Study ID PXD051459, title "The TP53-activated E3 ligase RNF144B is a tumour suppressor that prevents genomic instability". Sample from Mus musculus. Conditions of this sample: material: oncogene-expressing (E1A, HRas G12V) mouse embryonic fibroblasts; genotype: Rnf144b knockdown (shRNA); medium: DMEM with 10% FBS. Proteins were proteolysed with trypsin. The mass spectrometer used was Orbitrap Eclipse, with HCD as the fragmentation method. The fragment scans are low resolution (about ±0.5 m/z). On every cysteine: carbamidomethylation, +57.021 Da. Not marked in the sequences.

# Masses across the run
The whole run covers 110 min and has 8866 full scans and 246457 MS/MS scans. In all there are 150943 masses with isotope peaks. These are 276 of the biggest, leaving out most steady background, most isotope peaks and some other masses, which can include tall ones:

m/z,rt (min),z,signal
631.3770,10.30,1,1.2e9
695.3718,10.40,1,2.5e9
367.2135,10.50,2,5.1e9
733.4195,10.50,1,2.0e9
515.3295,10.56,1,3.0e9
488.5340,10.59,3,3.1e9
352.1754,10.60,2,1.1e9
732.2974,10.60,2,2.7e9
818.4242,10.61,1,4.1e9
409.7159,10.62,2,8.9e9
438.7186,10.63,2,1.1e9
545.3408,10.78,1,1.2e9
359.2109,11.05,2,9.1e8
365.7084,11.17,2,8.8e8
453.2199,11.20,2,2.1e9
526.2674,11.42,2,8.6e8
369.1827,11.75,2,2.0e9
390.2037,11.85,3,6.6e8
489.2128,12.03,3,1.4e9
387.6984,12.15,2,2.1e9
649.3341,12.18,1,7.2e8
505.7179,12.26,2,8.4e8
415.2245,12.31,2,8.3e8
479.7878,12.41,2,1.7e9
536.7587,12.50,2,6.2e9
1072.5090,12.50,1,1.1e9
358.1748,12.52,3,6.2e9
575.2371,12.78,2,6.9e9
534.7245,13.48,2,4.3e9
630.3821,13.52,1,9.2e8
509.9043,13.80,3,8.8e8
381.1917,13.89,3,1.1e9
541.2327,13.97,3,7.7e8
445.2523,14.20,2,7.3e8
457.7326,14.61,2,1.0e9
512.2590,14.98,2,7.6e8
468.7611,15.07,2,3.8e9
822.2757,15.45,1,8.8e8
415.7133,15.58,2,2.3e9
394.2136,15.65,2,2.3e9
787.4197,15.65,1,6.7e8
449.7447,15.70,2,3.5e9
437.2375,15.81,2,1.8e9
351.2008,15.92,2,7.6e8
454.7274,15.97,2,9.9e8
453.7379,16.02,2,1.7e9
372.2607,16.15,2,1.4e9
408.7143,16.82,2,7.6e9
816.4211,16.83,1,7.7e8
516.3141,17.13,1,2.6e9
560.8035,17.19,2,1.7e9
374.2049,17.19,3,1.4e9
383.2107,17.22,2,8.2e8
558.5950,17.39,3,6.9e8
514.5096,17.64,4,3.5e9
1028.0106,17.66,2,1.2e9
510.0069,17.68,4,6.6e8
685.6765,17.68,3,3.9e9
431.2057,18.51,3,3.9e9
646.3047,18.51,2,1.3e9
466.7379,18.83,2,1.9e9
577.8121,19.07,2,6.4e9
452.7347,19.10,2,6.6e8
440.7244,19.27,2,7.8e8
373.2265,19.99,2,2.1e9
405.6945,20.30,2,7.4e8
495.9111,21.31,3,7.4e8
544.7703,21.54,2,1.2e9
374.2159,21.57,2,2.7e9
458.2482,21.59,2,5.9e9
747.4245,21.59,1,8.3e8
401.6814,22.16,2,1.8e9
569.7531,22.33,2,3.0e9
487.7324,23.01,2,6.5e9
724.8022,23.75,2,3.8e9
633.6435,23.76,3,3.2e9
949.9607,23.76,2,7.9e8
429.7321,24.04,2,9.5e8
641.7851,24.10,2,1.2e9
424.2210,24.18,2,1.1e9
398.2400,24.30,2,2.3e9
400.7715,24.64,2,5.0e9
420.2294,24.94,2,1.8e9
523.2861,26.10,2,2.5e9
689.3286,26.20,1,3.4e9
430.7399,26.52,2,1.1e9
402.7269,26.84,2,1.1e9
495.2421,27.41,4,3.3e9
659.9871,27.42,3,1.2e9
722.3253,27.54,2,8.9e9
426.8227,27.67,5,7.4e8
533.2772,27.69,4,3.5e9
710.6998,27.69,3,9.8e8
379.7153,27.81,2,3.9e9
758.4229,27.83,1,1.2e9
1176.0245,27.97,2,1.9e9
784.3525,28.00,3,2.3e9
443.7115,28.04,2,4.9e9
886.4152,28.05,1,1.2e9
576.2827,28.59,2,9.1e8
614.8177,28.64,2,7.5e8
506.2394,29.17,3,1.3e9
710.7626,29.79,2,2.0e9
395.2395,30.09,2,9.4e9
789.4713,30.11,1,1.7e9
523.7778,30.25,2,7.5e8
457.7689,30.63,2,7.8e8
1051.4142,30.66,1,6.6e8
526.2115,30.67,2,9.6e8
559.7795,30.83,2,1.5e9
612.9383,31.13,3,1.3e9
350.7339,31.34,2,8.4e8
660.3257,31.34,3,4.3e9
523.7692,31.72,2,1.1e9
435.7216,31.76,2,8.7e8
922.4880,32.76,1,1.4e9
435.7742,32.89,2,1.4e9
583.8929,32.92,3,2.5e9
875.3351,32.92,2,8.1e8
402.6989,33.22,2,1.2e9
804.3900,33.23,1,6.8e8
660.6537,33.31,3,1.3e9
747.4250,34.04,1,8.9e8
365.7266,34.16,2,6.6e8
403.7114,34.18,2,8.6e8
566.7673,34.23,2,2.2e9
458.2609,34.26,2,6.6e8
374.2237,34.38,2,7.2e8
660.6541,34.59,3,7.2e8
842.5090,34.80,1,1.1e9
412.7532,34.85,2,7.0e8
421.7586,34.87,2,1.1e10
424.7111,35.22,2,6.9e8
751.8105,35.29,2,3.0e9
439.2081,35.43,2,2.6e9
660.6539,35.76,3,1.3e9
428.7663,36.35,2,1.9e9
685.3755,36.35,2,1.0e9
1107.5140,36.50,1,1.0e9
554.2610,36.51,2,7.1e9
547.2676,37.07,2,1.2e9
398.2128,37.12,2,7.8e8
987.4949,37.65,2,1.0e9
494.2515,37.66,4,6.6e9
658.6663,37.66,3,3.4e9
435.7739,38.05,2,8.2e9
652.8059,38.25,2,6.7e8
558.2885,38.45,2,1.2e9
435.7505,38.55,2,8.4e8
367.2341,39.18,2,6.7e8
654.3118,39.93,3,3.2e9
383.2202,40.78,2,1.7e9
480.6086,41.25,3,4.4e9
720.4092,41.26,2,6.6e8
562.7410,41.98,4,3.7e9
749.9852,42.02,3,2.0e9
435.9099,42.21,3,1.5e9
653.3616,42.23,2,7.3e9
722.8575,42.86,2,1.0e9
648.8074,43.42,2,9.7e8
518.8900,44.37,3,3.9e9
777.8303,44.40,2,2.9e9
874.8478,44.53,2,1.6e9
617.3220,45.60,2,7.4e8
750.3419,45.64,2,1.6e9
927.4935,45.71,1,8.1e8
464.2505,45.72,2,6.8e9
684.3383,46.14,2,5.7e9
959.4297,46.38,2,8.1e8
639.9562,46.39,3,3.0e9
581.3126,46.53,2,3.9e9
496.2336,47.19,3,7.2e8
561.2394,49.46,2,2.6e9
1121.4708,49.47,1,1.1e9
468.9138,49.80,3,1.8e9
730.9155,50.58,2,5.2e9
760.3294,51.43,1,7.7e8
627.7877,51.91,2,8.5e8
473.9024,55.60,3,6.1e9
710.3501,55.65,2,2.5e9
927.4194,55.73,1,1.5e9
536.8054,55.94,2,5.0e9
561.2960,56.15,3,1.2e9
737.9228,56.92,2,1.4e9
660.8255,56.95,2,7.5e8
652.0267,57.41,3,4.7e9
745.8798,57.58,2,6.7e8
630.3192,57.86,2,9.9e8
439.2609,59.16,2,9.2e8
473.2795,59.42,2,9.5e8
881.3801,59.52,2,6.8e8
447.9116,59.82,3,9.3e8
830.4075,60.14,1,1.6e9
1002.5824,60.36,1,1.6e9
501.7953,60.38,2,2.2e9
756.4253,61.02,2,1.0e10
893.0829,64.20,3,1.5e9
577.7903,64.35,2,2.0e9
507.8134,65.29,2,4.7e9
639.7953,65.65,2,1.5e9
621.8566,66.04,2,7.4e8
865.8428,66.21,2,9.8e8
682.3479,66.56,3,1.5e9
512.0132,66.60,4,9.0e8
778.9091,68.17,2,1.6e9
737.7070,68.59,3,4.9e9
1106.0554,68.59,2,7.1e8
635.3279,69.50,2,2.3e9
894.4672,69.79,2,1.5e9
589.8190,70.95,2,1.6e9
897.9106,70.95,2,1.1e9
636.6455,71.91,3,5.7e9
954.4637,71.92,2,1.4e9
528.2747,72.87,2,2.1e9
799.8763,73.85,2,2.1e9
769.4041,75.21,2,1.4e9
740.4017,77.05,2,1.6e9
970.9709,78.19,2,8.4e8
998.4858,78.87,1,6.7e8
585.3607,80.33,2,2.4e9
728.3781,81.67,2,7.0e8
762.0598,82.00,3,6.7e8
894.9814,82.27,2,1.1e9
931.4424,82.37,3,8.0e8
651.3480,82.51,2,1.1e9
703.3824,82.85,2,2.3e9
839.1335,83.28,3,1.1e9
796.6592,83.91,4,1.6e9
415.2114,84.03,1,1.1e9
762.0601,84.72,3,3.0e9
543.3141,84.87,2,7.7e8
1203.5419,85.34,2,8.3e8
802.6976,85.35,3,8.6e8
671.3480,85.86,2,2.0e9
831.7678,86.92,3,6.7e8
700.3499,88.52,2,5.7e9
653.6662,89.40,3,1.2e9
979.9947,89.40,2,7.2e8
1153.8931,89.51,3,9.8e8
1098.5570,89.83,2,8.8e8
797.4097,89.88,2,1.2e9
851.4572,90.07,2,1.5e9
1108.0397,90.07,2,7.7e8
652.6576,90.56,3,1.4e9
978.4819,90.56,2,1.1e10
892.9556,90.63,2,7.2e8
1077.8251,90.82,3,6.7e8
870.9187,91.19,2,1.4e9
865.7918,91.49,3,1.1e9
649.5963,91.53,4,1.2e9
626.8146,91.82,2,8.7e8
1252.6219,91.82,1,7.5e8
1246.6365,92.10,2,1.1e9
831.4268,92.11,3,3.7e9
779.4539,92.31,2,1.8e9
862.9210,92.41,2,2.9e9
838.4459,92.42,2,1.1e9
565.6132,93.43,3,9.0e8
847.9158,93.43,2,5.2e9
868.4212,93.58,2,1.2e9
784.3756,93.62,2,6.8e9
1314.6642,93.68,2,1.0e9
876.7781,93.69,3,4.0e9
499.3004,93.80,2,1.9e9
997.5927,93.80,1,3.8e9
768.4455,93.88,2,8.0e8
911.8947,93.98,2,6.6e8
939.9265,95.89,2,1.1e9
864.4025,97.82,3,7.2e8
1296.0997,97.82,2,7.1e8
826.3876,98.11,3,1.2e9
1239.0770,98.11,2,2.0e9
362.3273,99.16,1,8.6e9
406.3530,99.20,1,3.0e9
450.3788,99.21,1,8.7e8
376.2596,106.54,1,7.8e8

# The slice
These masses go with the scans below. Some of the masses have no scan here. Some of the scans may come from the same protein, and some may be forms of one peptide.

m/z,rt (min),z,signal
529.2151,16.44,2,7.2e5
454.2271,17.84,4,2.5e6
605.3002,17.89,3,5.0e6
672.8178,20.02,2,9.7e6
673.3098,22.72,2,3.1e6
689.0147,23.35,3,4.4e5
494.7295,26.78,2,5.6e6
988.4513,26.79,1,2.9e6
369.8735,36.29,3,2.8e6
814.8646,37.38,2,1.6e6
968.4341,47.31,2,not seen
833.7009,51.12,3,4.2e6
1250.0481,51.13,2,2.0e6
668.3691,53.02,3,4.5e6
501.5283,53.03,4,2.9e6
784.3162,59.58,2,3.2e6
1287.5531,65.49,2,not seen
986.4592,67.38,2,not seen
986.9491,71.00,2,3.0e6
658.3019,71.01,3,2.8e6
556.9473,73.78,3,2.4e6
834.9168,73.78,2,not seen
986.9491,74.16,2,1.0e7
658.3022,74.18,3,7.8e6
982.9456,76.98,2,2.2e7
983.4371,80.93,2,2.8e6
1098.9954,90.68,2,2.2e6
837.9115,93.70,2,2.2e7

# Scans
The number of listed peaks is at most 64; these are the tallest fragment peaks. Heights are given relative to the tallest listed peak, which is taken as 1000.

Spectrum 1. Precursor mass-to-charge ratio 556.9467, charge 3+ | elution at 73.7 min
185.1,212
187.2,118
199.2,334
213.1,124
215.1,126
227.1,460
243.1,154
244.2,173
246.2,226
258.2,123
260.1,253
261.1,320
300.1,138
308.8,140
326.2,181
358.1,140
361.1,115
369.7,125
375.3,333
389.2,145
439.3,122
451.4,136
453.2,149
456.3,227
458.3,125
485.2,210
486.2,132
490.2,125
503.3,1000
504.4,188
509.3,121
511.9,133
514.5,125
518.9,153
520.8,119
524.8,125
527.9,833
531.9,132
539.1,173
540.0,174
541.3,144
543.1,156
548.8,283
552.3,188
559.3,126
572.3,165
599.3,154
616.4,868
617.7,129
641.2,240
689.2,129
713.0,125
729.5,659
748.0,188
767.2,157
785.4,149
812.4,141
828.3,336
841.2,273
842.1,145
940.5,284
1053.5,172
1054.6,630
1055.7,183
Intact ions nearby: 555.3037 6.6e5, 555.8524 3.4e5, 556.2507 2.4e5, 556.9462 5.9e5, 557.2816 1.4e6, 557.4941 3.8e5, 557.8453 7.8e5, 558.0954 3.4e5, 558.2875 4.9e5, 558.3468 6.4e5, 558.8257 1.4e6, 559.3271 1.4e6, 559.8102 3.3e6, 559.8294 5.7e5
Leading candidate: GAMEPEPEVLLQEAR [near certain]
Peak annotations:
246.2 y2 +AR
375.3 y3 +E
503.3 y4 +Q
616.4 y5 +L
729.5 y6 +L
828.3 y7 +V
1054.6 y9 +PE
527.9 y9++
641.2 y11++ +PE
260.1 b3 +GAM
389.2 b4 +E
940.5 b9
1053.5 b10 +L
748.0 b14++
599.3 y5-NH3
504.4 y4 iso1
1055.7 y9 iso1

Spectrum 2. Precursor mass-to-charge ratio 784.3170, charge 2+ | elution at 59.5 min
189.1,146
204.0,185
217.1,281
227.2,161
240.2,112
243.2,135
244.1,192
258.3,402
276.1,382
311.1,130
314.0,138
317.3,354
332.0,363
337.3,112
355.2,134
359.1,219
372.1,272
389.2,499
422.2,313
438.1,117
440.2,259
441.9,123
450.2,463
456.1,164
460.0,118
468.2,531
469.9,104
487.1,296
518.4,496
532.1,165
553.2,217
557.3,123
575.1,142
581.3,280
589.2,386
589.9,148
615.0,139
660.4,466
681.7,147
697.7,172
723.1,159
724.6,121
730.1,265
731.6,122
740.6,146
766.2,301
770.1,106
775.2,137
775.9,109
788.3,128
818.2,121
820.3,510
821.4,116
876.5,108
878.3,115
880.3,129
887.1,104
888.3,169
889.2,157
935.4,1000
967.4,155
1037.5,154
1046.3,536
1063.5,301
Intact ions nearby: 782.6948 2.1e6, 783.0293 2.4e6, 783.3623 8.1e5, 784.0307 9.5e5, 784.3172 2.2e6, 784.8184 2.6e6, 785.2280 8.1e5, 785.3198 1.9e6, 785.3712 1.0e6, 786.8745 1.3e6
Leading candidate: [Acetyl]-MTDDQDCAAELEK [near certain]
Peak annotations:
276.1 y2 +EK
389.2 y3 +L
518.4 y4 +E
589.2 y5 +A
660.4 y6 +A
820.3 y7 +C
935.4 y8 +D
468.2 y8++
1063.5 y9 +Q
589.9 y10++ +D
487.1 b4-H2O
372.1 b3-H2O or y3-NH3
775.2 precursor-H2O++
821.4 y7 iso1

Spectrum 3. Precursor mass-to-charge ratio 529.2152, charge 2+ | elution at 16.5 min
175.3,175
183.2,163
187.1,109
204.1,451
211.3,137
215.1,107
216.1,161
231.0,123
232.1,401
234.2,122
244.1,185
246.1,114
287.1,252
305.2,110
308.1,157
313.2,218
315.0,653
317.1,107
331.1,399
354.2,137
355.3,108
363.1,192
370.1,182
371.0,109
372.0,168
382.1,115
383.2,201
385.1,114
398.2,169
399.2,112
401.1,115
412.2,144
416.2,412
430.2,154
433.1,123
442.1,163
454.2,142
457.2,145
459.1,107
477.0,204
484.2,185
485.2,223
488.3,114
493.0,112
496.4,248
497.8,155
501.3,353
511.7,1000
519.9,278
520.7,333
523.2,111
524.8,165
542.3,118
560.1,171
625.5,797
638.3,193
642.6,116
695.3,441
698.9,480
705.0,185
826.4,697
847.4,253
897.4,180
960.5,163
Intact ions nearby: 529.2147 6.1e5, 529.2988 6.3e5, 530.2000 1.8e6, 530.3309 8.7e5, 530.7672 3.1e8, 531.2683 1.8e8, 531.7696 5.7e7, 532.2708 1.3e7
Leading candidate: CAMGSSTMGR [near certain]
Peak annotations:
638.3 y6
695.3 y7 +G
826.4 y8 +M
897.4 y9 +A
204.1 a2
232.1 b2 or y2
363.1 b3 or y3
520.7 precursor-H2O++

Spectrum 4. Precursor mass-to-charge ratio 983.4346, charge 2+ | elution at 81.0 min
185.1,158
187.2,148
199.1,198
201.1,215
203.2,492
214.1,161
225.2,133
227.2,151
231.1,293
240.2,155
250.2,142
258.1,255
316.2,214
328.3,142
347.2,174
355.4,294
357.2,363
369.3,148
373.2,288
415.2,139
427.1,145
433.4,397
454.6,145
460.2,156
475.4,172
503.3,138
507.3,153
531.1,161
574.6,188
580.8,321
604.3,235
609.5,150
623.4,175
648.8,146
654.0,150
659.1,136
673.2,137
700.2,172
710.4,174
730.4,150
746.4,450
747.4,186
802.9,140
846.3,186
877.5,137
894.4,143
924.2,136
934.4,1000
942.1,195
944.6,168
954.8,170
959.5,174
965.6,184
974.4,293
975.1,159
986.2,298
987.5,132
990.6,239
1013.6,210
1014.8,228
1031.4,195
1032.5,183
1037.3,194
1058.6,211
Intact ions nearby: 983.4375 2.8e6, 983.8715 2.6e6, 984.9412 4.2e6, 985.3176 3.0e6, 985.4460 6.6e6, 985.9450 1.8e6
Leading candidate: MVSDIN[Deamidated]NAWGCLEQAEK [toss-up] or MVSDINN[Deamidated]AWGCLEQAEK [toss-up]
Localization is not certain.
Peak annotations (top candidate):
347.2 y3 +AEK
475.4 y4 +Q
604.3 y5 +E
877.5 y7 +CL
934.4 y8 +G
231.1 b2 +MV
846.3 b8
415.2 b4-H2O
203.2 a2
974.4 precursor-H2O++

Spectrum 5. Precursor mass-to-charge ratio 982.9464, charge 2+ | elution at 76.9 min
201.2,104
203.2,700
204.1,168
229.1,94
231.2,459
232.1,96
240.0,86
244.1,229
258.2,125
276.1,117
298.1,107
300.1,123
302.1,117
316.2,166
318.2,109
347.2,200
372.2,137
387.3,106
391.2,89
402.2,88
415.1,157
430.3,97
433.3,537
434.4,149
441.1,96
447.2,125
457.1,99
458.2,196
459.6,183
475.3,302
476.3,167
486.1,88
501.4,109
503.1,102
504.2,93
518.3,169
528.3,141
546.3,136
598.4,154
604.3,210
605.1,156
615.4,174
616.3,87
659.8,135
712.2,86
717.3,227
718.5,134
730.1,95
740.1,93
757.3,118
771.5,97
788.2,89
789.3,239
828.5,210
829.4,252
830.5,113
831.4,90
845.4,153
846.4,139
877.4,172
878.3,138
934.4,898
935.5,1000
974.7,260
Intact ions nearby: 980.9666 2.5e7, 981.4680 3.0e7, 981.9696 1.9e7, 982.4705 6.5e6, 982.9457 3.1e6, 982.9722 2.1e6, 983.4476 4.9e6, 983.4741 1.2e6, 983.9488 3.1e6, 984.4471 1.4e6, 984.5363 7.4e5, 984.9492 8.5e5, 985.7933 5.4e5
Leading candidate: MVSDINNAWGCLEQAEK [near certain]
Peak annotations:
276.1 y2 +EK
347.2 y3 +A
475.3 y4 +Q
604.3 y5 +E
717.3 y6 +L
877.4 y7 +C
934.4 y8 +G
231.2 b2 +MV
318.2 b3 +S
433.3 b4 +D
546.3 b5 +I
845.4 b8 +NNA
258.2 y2-H2O
300.1 b3-H2O
415.1 b4-H2O
528.3 b5-H2O
757.3 b7-NH3
203.2 a2
518.3 a5
434.4 b4 iso1
718.5 y6 iso1

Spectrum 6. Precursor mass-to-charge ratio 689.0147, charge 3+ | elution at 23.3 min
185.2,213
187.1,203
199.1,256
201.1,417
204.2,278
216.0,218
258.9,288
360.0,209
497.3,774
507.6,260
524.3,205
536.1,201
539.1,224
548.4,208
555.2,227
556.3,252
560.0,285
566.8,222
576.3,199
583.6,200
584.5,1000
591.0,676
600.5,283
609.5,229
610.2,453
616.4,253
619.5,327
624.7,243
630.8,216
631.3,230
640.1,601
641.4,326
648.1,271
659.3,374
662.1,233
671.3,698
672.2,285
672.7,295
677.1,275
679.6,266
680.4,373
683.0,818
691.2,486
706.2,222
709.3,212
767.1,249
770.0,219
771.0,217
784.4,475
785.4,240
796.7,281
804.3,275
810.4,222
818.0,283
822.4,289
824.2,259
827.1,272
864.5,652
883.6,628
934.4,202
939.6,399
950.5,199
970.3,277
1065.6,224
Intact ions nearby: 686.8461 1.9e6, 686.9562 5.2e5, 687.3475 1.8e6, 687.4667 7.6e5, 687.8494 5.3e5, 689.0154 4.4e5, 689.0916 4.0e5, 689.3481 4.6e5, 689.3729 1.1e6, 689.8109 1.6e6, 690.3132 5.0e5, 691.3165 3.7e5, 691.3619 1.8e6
Leading candidate: RLSQSSYQDSESLSPPRK [near certain]
Peak annotations:
497.3 y4
584.5 y5 +S
784.4 y7 +SL
659.3 b6
822.4 b7 +Y
950.5 b8 +Q
1065.6 b9 +D
641.4 b11++ +SE
524.3 b9-H2O++
683.0 precursor-H2O+++
785.4 y7 iso1

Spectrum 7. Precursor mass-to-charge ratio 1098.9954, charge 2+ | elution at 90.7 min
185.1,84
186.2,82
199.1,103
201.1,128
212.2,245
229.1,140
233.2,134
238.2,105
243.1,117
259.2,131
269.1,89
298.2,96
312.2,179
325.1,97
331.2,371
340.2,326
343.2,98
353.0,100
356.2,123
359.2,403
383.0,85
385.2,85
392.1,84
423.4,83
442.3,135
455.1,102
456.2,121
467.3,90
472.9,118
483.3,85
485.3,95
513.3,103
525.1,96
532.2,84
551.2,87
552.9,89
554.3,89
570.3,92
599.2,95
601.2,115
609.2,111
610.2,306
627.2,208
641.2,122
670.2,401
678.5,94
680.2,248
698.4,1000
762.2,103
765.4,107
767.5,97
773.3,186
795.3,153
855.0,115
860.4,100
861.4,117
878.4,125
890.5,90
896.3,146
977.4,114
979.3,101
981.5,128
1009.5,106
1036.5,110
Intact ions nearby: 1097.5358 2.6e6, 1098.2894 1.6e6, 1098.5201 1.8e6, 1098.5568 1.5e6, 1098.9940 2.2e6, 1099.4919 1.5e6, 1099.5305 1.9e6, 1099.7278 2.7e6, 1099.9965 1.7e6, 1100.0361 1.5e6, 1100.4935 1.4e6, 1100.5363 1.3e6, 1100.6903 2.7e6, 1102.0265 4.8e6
Leading candidate: PGGFPGGGAPPSGGASSGPTIEEVD [likely]
Peak annotations:
233.2 y2 +VD
212.2 b3 +PGG
359.2 b4 +F
456.2 b5 +P
513.3 b6 +G
570.3 b7 +G
627.2 b8 +G
698.4 b9 +A
795.3 b10 +P
1036.5 b13 +PSG
609.2 b8-H2O
680.2 b9-H2O
331.2 a4
485.3 a6
599.2 a8
670.2 a9
767.5 a10

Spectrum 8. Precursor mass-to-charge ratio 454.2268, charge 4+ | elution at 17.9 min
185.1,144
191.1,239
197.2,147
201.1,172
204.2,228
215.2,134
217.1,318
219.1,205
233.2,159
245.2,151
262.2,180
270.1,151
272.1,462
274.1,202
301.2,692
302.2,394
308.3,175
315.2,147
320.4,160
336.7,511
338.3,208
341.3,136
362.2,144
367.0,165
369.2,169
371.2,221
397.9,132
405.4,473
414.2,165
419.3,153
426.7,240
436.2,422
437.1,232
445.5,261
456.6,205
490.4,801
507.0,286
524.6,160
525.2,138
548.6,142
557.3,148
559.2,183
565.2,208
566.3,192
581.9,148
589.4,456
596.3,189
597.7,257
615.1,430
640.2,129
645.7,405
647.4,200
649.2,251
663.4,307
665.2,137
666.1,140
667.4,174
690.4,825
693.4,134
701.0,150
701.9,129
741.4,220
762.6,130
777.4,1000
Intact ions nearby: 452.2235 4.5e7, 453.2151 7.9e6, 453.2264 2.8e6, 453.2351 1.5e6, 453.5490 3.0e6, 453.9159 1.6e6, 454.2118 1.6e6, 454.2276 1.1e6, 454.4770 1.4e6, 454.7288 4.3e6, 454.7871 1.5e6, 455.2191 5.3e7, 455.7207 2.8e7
Leading candidate: RDPPRETCTDTALPGK [near certain]
Peak annotations:
204.2 y2 +GK
301.2 y3 +P
414.2 y4 +L
272.1 b2 +RD
369.2 b3 +P
185.1 b3++
507.0 b8++
557.3 b9++ +T
615.1 b10++ +D
665.2 b11++ +T
701.0 b12++ +A
341.3 a3

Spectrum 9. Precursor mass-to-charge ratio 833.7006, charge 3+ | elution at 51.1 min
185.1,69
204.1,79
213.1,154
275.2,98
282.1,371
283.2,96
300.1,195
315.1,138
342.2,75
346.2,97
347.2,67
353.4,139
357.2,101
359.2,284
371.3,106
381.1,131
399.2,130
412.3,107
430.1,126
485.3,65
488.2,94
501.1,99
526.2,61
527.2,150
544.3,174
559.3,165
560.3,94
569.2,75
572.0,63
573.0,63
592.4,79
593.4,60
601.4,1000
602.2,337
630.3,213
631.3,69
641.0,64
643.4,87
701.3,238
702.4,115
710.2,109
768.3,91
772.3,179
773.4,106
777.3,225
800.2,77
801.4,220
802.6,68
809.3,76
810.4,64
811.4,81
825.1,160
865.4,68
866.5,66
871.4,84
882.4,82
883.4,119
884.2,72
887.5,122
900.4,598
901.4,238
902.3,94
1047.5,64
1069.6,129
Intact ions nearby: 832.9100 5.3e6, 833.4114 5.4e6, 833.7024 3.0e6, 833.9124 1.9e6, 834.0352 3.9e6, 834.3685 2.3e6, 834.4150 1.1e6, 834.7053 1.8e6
Leading candidate: QTAQDPCVPDSVPGCDAAAAEPSR [near certain]
Peak annotations:
359.2 y3 +PSR
488.2 y4 +E
559.3 y5 +A
630.3 y6 +A
701.3 y7 +A
772.3 y8 +A
887.5 y9 +D
1047.5 y10 +C
601.4 y12++ +PG
800.2 y16++
544.3 b5
801.4 b7 +PC
900.4 b8 +V
342.2 y3-NH3
592.4 y12-H2O++
213.1 b2-NH3
412.3 b4-NH3
526.2 b5-H2O
527.2 b5-NH3
882.4 b8-H2O
883.4 b8-NH3
631.3 y6 iso1
702.4 y7 iso1
773.4 y8 iso1
802.6 b7 iso1
884.2 b8-NH3 iso1
901.4 b8 iso1

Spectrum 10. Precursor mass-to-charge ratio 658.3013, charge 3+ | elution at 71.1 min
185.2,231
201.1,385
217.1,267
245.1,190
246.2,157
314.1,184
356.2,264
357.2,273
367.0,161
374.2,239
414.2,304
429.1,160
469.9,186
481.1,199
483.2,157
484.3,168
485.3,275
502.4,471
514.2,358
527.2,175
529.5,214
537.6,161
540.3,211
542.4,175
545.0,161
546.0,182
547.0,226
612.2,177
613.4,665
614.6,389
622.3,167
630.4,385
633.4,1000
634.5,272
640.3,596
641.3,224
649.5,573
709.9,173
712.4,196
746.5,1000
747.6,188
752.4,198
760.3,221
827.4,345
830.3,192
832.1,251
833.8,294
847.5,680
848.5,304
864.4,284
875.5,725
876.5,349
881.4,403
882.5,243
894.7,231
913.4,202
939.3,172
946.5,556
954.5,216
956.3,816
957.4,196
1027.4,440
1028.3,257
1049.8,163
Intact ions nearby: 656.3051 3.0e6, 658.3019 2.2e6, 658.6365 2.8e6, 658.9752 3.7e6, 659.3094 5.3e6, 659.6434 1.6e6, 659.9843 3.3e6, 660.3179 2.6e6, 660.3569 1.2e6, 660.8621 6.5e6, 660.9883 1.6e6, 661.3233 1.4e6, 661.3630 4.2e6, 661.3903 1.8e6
Leading candidate: NPGVGN[Deamidated]GDDEAAELMQQVK [very likely] or N[Deamidated]PGVGNGDDEAAELMQQVK [long shot]
Localization is not certain.
Peak annotations (top candidate):
246.2 y2 +VK
374.2 y3 +Q
502.4 y4 +Q
633.4 y5 +M
746.5 y6 +L
875.5 y7 +E
946.5 y8 +A
881.4 y17++
540.3 b6
712.4 b8 +GD
827.4 b9 +D
414.2 b9++
956.3 b10 +E
1027.4 b11 +A
514.2 b11++
864.4 b17++
357.2 y3-NH3
484.3 y4-H2O
485.3 y4-NH3
469.9 b10-H2O++
634.5 y5 iso1
747.6 y6 iso1
876.5 y7 iso1
957.4 b10 iso1
1028.3 b11 iso1

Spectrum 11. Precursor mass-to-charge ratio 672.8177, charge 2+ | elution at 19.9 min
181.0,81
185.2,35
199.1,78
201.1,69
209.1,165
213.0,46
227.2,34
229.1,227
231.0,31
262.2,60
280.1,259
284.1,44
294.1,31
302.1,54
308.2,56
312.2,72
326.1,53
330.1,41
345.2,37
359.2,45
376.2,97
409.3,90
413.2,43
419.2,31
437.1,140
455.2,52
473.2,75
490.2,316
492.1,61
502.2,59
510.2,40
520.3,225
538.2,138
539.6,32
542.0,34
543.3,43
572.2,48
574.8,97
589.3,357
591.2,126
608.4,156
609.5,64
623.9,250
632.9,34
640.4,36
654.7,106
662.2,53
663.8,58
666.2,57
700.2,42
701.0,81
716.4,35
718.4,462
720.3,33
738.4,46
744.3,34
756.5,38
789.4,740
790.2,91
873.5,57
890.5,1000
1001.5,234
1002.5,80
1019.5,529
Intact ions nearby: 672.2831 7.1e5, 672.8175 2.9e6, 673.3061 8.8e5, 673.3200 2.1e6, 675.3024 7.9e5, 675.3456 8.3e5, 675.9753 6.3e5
Leading candidate: EPVETAEVNNDK [near certain]
Peak annotations:
262.2 y2 +DK
376.2 y3 +N
490.2 y4 +N
589.3 y5 +V
718.4 y6 +E
789.4 y7 +A
890.5 y8 +T
1019.5 y9 +E
510.2 y9++
608.4 y11++ +PV
227.2 b2 +EP
326.1 b3 +V
455.2 b4 +E
756.5 b7 +TAE
359.2 y3-NH3
473.2 y4-NH3
572.2 y5-NH3
873.5 y8-NH3
1001.5 y9-H2O
209.1 b2-H2O
308.2 b3-H2O
538.2 b5-H2O
738.4 b7-H2O
199.1 a2
663.8 precursor-H2O++
790.2 y7 iso1

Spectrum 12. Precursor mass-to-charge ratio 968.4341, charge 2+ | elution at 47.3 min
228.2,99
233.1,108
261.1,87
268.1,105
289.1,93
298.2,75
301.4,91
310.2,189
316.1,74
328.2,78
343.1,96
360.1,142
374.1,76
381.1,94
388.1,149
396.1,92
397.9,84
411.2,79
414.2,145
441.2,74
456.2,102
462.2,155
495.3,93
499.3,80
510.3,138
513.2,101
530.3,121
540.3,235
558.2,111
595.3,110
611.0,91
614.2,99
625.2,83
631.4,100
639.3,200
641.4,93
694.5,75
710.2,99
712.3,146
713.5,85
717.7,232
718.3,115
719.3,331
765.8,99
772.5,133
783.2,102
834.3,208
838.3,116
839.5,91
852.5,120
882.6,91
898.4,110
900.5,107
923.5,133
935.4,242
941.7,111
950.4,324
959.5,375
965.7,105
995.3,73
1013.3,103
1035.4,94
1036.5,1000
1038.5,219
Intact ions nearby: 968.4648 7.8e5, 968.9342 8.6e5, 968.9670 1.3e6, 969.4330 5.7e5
Leading candidate: EMIQHCVDANIDEAYK [near certain]
Peak annotations:
310.2 y2 +YK
381.1 y3 +A
510.3 y4 +E
625.2 y5 +D
852.5 y7 +NI
923.5 y8 +A
1038.5 y9 +D
261.1 b2 +EM
374.1 b3 +I
639.3 b5 +QH
898.4 b7 +CV
233.1 a2
959.5 precursor-H2O++

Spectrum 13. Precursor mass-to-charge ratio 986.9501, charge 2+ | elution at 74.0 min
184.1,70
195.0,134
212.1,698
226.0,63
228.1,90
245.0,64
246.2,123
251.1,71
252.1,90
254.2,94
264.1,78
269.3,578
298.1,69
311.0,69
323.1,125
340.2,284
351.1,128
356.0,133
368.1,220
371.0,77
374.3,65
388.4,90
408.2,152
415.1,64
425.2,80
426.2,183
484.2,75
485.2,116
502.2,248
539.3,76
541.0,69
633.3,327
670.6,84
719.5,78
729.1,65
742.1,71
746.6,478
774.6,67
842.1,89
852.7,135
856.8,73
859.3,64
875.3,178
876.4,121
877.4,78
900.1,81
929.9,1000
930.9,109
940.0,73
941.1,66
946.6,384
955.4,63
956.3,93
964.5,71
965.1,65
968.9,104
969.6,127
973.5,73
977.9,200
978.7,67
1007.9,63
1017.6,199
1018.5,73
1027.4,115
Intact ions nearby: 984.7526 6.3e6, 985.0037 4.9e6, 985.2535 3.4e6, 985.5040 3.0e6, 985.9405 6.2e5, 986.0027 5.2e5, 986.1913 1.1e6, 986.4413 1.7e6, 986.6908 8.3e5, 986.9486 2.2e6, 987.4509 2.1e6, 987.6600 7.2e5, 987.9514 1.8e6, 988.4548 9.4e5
The same neutral mass as scan 10, in a different charge state, but 3 min later. The peaks in common include scan 10's b11, y2, y3, y4, y5, y6, y7 and y8.
Leading candidate: NPGVGN[Deamidated]GDDEAAELMQQVK [likely]
Peak annotations:
246.2 y2 +VK
374.3 y3 +Q
502.2 y4 +Q
633.3 y5 +M
746.6 y6 +L
875.3 y7 +E
946.6 y8 +A
1017.6 y9 +A
929.9 y18++
212.1 b2 +NP
269.3 b3 +G
368.1 b4 +V
425.2 b5 +G
956.3 b10
1027.4 b11 +A
228.1 y2-H2O
484.2 y4-H2O
195.0 b2-NH3
251.1 b3-H2O
252.1 b3-NH3
351.1 b4-NH3
408.2 b5-NH3
184.1 a2
340.2 a4
977.9 precursor-H2O++
876.4 y7 iso1
1018.5 y9 iso1

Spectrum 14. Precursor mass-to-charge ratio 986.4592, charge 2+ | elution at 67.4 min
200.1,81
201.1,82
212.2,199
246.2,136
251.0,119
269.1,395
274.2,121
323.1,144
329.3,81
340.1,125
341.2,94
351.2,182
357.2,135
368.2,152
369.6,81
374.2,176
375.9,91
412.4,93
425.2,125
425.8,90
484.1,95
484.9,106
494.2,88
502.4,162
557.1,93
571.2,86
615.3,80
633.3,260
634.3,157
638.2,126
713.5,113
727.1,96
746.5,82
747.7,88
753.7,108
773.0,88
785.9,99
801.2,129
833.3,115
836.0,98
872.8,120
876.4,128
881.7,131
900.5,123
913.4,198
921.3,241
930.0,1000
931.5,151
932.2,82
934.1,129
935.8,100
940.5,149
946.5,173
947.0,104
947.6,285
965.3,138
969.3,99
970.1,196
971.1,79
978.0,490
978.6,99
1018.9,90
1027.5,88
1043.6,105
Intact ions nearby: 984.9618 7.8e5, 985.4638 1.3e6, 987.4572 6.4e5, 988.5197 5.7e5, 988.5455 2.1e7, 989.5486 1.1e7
Compared with scan 10, the neutral mass is about 0.98 Da lighter. The peaks in common include scan 10's y2, y3, y4, y5, y6 and y8.
Leading candidate: NPGVGNGDDEAAELMQQVK [near certain]
Peak annotations:
246.2 y2 +VK
374.2 y3 +Q
502.4 y4 +Q
633.3 y5 +M
746.5 y6 +L
946.5 y8 +AE
212.2 b2 +NP
269.1 b3 +G
368.2 b4 +V
425.2 b5 +G
357.2 y3-NH3
615.3 y5-H2O
251.0 b3-H2O
351.2 b4-NH3

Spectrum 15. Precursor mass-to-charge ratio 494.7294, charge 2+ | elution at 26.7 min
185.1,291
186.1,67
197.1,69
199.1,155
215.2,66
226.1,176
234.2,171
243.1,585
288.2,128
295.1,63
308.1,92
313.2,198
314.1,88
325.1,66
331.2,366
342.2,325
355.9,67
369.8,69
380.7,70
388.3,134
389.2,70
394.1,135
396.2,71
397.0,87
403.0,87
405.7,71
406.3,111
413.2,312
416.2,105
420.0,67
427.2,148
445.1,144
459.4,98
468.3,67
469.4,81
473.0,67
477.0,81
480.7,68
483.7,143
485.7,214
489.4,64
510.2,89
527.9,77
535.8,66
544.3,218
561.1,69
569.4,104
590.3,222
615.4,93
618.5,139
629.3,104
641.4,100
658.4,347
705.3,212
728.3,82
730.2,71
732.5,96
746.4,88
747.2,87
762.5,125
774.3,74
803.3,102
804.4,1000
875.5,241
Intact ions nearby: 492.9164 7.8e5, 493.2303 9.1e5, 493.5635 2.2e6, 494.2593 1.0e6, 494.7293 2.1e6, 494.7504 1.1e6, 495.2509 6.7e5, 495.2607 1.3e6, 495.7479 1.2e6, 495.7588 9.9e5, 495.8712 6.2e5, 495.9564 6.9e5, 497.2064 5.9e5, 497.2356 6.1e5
Leading candidate: NQVAMNPTN [near certain]
Peak annotations:
234.2 y2 +TN
331.2 y3 +P
445.1 y4 +N
746.4 y7 +VAM
243.1 b2 +NQ
342.2 b3 +V
413.2 b4 +A
544.3 b5 +M
658.4 b6 +N
313.2 y3-H2O
427.2 y4-H2O
728.3 y7-H2O
226.1 b2-NH3
325.1 b3-NH3
396.2 b4-NH3
641.4 b6-NH3
215.2 a2
485.7 precursor-H2O++

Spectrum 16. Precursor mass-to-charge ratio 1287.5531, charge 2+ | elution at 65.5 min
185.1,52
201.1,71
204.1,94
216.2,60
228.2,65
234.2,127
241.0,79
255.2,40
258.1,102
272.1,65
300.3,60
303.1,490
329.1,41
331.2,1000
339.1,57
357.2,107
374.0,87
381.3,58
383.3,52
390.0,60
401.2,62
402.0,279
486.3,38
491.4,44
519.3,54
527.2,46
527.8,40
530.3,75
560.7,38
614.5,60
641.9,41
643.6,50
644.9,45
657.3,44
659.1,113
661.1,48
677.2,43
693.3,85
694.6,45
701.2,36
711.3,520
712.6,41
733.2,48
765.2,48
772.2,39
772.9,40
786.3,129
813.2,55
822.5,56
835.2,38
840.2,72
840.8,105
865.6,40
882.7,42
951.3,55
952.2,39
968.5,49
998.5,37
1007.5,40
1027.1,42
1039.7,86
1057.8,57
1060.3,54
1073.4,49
Leading candidate: [Acetyl]-MEVQESGCDPSESGAQEPSPVPSK [near certain]
Peak annotations:
234.2 y2 +SK
331.2 y3 +P
527.2 y5 +PV
614.5 y6 +S
711.3 y7 +P
968.5 y9 +QE
1039.7 y10 +A
303.1 b2 +[Acetyl]-ME
402.0 b3 +V
530.3 b4 +Q
659.1 b5 +E
216.2 y2-H2O
693.3 y7-H2O
822.5 y8-H2O
786.3 b7-NH3
1060.3 b9-H2O
374.0 a3

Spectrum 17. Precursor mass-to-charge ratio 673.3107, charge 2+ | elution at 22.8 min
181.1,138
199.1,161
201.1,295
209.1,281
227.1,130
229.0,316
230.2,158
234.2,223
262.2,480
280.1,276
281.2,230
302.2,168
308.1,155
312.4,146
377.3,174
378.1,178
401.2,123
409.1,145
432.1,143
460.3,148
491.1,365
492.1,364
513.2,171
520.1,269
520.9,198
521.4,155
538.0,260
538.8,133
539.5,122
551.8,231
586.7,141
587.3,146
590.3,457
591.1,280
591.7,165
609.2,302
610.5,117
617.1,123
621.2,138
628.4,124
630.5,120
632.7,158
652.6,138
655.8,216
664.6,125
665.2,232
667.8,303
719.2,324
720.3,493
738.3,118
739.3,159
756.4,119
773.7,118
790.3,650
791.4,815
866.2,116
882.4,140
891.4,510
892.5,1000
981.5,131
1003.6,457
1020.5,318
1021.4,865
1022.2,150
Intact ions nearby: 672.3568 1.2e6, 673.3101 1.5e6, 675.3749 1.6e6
Compared with scan 11, this peptide measures about 0.99 Da heavier. Recurring here: scan 11's b2, b7 and y2.
Leading candidate: EPVETAEVNN[Deamidated]DK [very likely]
Peak annotations:
262.2 y2 +DK
377.3 y3 +N[Deamidated]
491.1 y4 +N
590.3 y5 +V
719.2 y6 +E
790.3 y7 +A
891.4 y8 +T
1020.5 y9 +E
227.1 b2 +EP
756.4 b7
209.1 b2-H2O
308.1 b3-H2O
738.3 b7-H2O
199.1 a2
609.2 y11++ or b6-H2O
664.6 precursor-H2O++

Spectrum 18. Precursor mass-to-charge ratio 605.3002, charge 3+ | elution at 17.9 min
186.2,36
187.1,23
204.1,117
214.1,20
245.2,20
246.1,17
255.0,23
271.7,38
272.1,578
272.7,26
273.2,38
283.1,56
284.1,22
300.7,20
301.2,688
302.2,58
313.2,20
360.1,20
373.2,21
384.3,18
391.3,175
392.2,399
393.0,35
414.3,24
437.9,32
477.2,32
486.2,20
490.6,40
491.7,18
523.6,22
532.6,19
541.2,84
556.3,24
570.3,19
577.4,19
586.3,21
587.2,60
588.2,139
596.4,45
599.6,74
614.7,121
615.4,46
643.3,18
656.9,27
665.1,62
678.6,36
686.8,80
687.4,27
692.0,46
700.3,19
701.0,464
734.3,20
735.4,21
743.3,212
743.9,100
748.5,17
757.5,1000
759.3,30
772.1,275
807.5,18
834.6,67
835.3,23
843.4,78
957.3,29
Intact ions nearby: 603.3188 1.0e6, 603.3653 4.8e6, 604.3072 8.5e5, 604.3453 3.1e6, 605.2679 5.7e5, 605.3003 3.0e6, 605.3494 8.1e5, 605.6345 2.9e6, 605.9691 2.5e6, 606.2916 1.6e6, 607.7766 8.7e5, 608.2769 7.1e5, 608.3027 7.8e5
Same neutral mass as scan 8, in a different charge state and at about the same time. The peaks in common include that scan's b2, b10++, b12++, y2, y3 and y4.
Leading candidate: RDPPRETCTDTALPGK [near certain]
Peak annotations:
204.1 y2 +GK
301.2 y3 +P
414.3 y4 +L
586.3 y6 +TA
772.1 y14++
272.1 b2 +RD
614.7 b10++
701.0 b12++ +TA
757.5 b13++ +L
283.1 y3-H2O
734.3 b6-NH3
588.2 y11-H2O++ or y11-NH3++

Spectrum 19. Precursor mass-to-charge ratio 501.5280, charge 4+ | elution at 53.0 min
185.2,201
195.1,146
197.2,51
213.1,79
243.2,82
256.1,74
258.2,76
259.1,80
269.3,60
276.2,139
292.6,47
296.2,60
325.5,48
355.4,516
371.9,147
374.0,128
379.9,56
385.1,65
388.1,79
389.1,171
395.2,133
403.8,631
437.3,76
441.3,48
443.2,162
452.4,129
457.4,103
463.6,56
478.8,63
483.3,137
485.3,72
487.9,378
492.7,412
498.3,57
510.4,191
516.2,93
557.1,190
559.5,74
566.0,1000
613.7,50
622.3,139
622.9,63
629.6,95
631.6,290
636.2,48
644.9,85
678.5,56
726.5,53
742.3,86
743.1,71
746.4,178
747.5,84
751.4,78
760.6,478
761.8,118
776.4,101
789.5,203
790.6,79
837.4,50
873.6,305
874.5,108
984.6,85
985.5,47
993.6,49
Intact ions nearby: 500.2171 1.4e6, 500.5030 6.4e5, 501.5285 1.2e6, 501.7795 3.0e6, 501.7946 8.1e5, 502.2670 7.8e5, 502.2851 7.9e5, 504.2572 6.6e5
Leading candidate: HGTVASRPPVQIEELIEK [near certain]
Peak annotations:
276.2 y2 +EK
631.6 y5 +ELI
760.6 y6 +E
873.6 y7 +I
437.3 y7++
195.1 b2 +HG
296.2 b3 +T
395.2 b4 +V
355.4 b7++ +ASR
403.8 b8++ +P
452.4 b9++ +P
566.0 b11++ +VQ
622.3 b12++ +I
751.4 b14++ +EE
258.2 y2-H2O
789.5 b8-NH3
984.6 y8-NH3 or b10-H2O
790.6 b8-NH3 iso1
874.5 y7 iso1

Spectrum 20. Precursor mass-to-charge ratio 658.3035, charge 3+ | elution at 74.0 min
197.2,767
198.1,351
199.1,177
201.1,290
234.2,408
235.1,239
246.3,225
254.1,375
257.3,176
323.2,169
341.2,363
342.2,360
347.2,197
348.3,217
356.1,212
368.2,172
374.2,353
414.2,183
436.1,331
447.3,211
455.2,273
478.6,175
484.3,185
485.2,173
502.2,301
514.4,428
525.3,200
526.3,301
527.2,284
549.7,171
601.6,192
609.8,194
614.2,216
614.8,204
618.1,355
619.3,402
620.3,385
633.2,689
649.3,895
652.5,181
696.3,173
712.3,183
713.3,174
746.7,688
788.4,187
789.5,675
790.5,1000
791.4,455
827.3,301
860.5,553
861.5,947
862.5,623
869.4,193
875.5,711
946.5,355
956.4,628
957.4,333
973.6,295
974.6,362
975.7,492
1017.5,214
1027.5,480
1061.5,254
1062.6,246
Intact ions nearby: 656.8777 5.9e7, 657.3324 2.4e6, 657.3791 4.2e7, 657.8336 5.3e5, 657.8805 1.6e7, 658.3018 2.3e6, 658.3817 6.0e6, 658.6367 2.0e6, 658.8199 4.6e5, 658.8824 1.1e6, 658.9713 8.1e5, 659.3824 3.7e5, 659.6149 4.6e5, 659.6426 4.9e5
The same precursor as scan 10, but 3 min later. The peaks in common include scan 10's b11, b11++, y2, y3, y4, y5, y7 and y8.
Leading candidate: NPGVGN[Deamidated]GDDEAAELMQQVK [very likely] or N[Deamidated]PGVGNGDDEAAELMQQVK [long shot]
Localization is not certain.
Peak annotations (top candidate):
246.3 y2 +VK
374.2 y3 +Q
502.2 y4 +Q
633.2 y5 +M
875.5 y7 +EL
946.5 y8 +A
1017.5 y9 +A
368.2 b4
712.3 b8
827.3 b9 +D
414.2 b9++
956.4 b10 +E
478.6 b10++
1027.5 b11 +A
514.4 b11++
549.7 b12++ +A
614.2 b13++ +E
356.1 y3-H2O
484.3 y4-H2O
652.5 precursor-H2O+++
957.4 b10 iso1

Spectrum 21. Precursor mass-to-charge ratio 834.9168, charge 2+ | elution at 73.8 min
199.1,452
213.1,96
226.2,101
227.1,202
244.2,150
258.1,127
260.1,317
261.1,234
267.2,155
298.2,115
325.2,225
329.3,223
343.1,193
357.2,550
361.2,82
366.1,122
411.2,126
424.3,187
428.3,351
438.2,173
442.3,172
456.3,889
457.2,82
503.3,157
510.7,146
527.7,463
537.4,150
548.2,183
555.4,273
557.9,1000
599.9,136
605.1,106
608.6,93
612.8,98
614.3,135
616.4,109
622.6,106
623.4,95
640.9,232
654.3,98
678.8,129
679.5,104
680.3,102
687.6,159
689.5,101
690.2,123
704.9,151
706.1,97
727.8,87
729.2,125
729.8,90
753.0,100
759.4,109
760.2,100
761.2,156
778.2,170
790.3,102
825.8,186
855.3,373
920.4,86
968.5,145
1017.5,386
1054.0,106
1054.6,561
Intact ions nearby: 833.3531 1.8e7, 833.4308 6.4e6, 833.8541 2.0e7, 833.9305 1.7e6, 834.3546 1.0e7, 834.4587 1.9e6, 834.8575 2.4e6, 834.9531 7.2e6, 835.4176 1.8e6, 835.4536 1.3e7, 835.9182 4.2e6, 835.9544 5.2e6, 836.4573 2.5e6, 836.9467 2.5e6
Same neutral mass as scan 1, in a different charge state and at about the same time. Shared peaks include scan 1's b3, y4, y5, y9, y9++ and y11++.
Leading candidate: GAMEPEPEVLLQEAR [very likely]
Peak annotations:
503.3 y4
616.4 y5 +L
1054.6 y9
527.7 y9++
640.9 y11++ +PE
260.1 b3 +GAM
361.2 a4
825.8 precursor-H2O++

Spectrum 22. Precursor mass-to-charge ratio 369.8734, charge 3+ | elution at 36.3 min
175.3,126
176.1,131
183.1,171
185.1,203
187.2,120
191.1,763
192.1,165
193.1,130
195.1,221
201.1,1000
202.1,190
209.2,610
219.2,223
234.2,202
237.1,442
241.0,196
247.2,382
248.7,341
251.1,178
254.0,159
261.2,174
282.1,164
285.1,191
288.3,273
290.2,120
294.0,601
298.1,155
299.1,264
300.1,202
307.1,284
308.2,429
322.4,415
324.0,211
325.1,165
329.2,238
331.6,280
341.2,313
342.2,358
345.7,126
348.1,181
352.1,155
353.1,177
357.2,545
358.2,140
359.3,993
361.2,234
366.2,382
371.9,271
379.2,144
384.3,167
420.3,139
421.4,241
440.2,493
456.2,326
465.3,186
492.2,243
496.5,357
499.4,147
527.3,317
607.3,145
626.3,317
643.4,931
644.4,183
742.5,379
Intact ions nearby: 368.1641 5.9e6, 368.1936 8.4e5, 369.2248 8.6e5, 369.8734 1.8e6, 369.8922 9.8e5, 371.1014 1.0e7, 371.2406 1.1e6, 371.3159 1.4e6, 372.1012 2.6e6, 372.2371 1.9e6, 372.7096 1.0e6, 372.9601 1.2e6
Leading candidate: DLHVFHALR [near certain]
Peak annotations:
175.3 y1 +R
288.3 y2 +L
359.3 y3 +A
248.7 y4++ +H
643.4 y5 +F
322.4 y5++
742.5 y6 +V
371.9 y6++
440.2 y7++ +H
294.0 y7+++
366.2 b3 +DLH
465.3 b4 +V
341.2 y3-H2O
201.1 a2
644.4 y5 iso1

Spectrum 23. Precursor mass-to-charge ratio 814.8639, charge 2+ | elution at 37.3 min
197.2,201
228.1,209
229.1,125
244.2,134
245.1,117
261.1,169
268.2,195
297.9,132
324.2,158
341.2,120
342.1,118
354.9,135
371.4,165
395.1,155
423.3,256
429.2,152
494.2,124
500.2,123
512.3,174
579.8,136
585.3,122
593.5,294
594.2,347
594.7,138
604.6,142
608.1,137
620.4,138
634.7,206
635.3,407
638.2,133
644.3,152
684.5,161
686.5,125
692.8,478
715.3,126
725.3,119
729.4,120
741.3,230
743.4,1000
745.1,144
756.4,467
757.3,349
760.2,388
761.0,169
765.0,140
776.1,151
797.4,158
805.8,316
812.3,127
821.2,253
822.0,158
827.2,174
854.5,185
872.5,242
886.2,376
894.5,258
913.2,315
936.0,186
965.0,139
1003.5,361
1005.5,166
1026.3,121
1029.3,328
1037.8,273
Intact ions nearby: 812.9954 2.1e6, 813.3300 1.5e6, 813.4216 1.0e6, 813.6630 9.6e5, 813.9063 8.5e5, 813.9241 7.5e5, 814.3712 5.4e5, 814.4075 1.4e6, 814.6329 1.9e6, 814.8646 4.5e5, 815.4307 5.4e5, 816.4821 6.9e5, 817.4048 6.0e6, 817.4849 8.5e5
Leading candidate: EDPVANMEPAQGENK [near certain]
Peak annotations:
261.1 y2 +NK
743.4 y7
872.5 y8 +E
1003.5 y9 +M
644.3 y12++ +VAN
692.8 y13++ +P
342.1 b3 +EDP
512.3 b5 +VA
429.2 y4-H2O
324.2 b3-H2O
423.3 b4-H2O
494.2 b5-H2O
805.8 precursor-H2O++

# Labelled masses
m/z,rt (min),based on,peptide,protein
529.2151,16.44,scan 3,CAMGSSTMGR,Tmpo
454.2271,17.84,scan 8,RDPPRETCTDTALPGK,Tmpo
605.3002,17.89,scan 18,RDPPRETCTDTALPGK,Tmpo
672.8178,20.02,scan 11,EPVETAEVNNDK,Ciapin1
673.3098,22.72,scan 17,EPVETAEVNN[Deamidated]DK,Ciapin1
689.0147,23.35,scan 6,RLSQSSYQDSESLSPPRK,Tmpo
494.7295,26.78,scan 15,NQVAMNPTN,Hspa8 (or a close relative)
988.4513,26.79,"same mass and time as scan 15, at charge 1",NQVAMNPTN,Hspa8 (or a close relative)
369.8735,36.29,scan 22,DLHVFHALR,Lrp1
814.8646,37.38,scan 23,EDPVANMEPAQGENK,Dnaaf10
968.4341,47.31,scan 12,EMIQHCVDANIDEAYK,Rfc2
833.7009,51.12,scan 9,QTAQDPCVPDSVPGCDAAAAEPSR,Nsun2
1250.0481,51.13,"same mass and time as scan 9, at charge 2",QTAQDPCVPDSVPGCDAAAAEPSR,Nsun2
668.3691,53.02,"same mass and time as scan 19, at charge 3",HGTVASRPPVQIEELIEK,Crlf3
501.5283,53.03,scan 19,HGTVASRPPVQIEELIEK,Crlf3
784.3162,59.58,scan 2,[Acetyl]-MTDDQDCAAELEK,Casp7
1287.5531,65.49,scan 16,[Acetyl]-MEVQESGCDPSESGAQEPSPVPSK,Rfc2
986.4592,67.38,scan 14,NPGVGNGDDEAAELMQQVK,Mapre1
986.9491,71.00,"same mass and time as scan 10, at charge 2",NPGVGN[Deamidated]GDDEAAELMQQVK (site uncertain),Mapre1
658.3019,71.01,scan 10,NPGVGN[Deamidated]GDDEAAELMQQVK (site uncertain),Mapre1
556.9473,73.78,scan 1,GAMEPEPEVLLQEAR,Crlf3
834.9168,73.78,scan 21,GAMEPEPEVLLQEAR,Crlf3
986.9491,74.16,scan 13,NPGVGN[Deamidated]GDDEAAELMQQVK (uncertain),"Mapre1, if the peptide is right"
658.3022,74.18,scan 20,NPGVGN[Deamidated]GDDEAAELMQQVK (site uncertain),Mapre1
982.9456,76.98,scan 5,MVSDINNAWGCLEQAEK,Actn1
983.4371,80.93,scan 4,MVSDIN[Deamidated]NAWGCLEQAEK (site uncertain),Actn1
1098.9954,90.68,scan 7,PGGFPGGGAPPSGGASSGPTIEEVD (uncertain),"Hspa8, if the peptide is right"
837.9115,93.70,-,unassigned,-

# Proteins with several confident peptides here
- Scans 1, 19 and 21: 2 peptides of Cytokine receptor-like factor 3 (Crlf3, Q9Z2L7). These scans cover residues 3-17 and 174-191 of its 442 residues.
- Scans 3, 6, 8 and 18: 3 peptides of Lamina-associated polypeptide 2, isoforms alpha/zeta (Tmpo, Q61033). These scans cover residues 247-262, 409-426 and 640-649 of its 693 residues.
- Scans 12 and 16: 2 peptides of Replication factor C subunit 2 (Rfc2, Q9WUK4). These scans cover residues 1-24 and 260-275 of its 349 residues.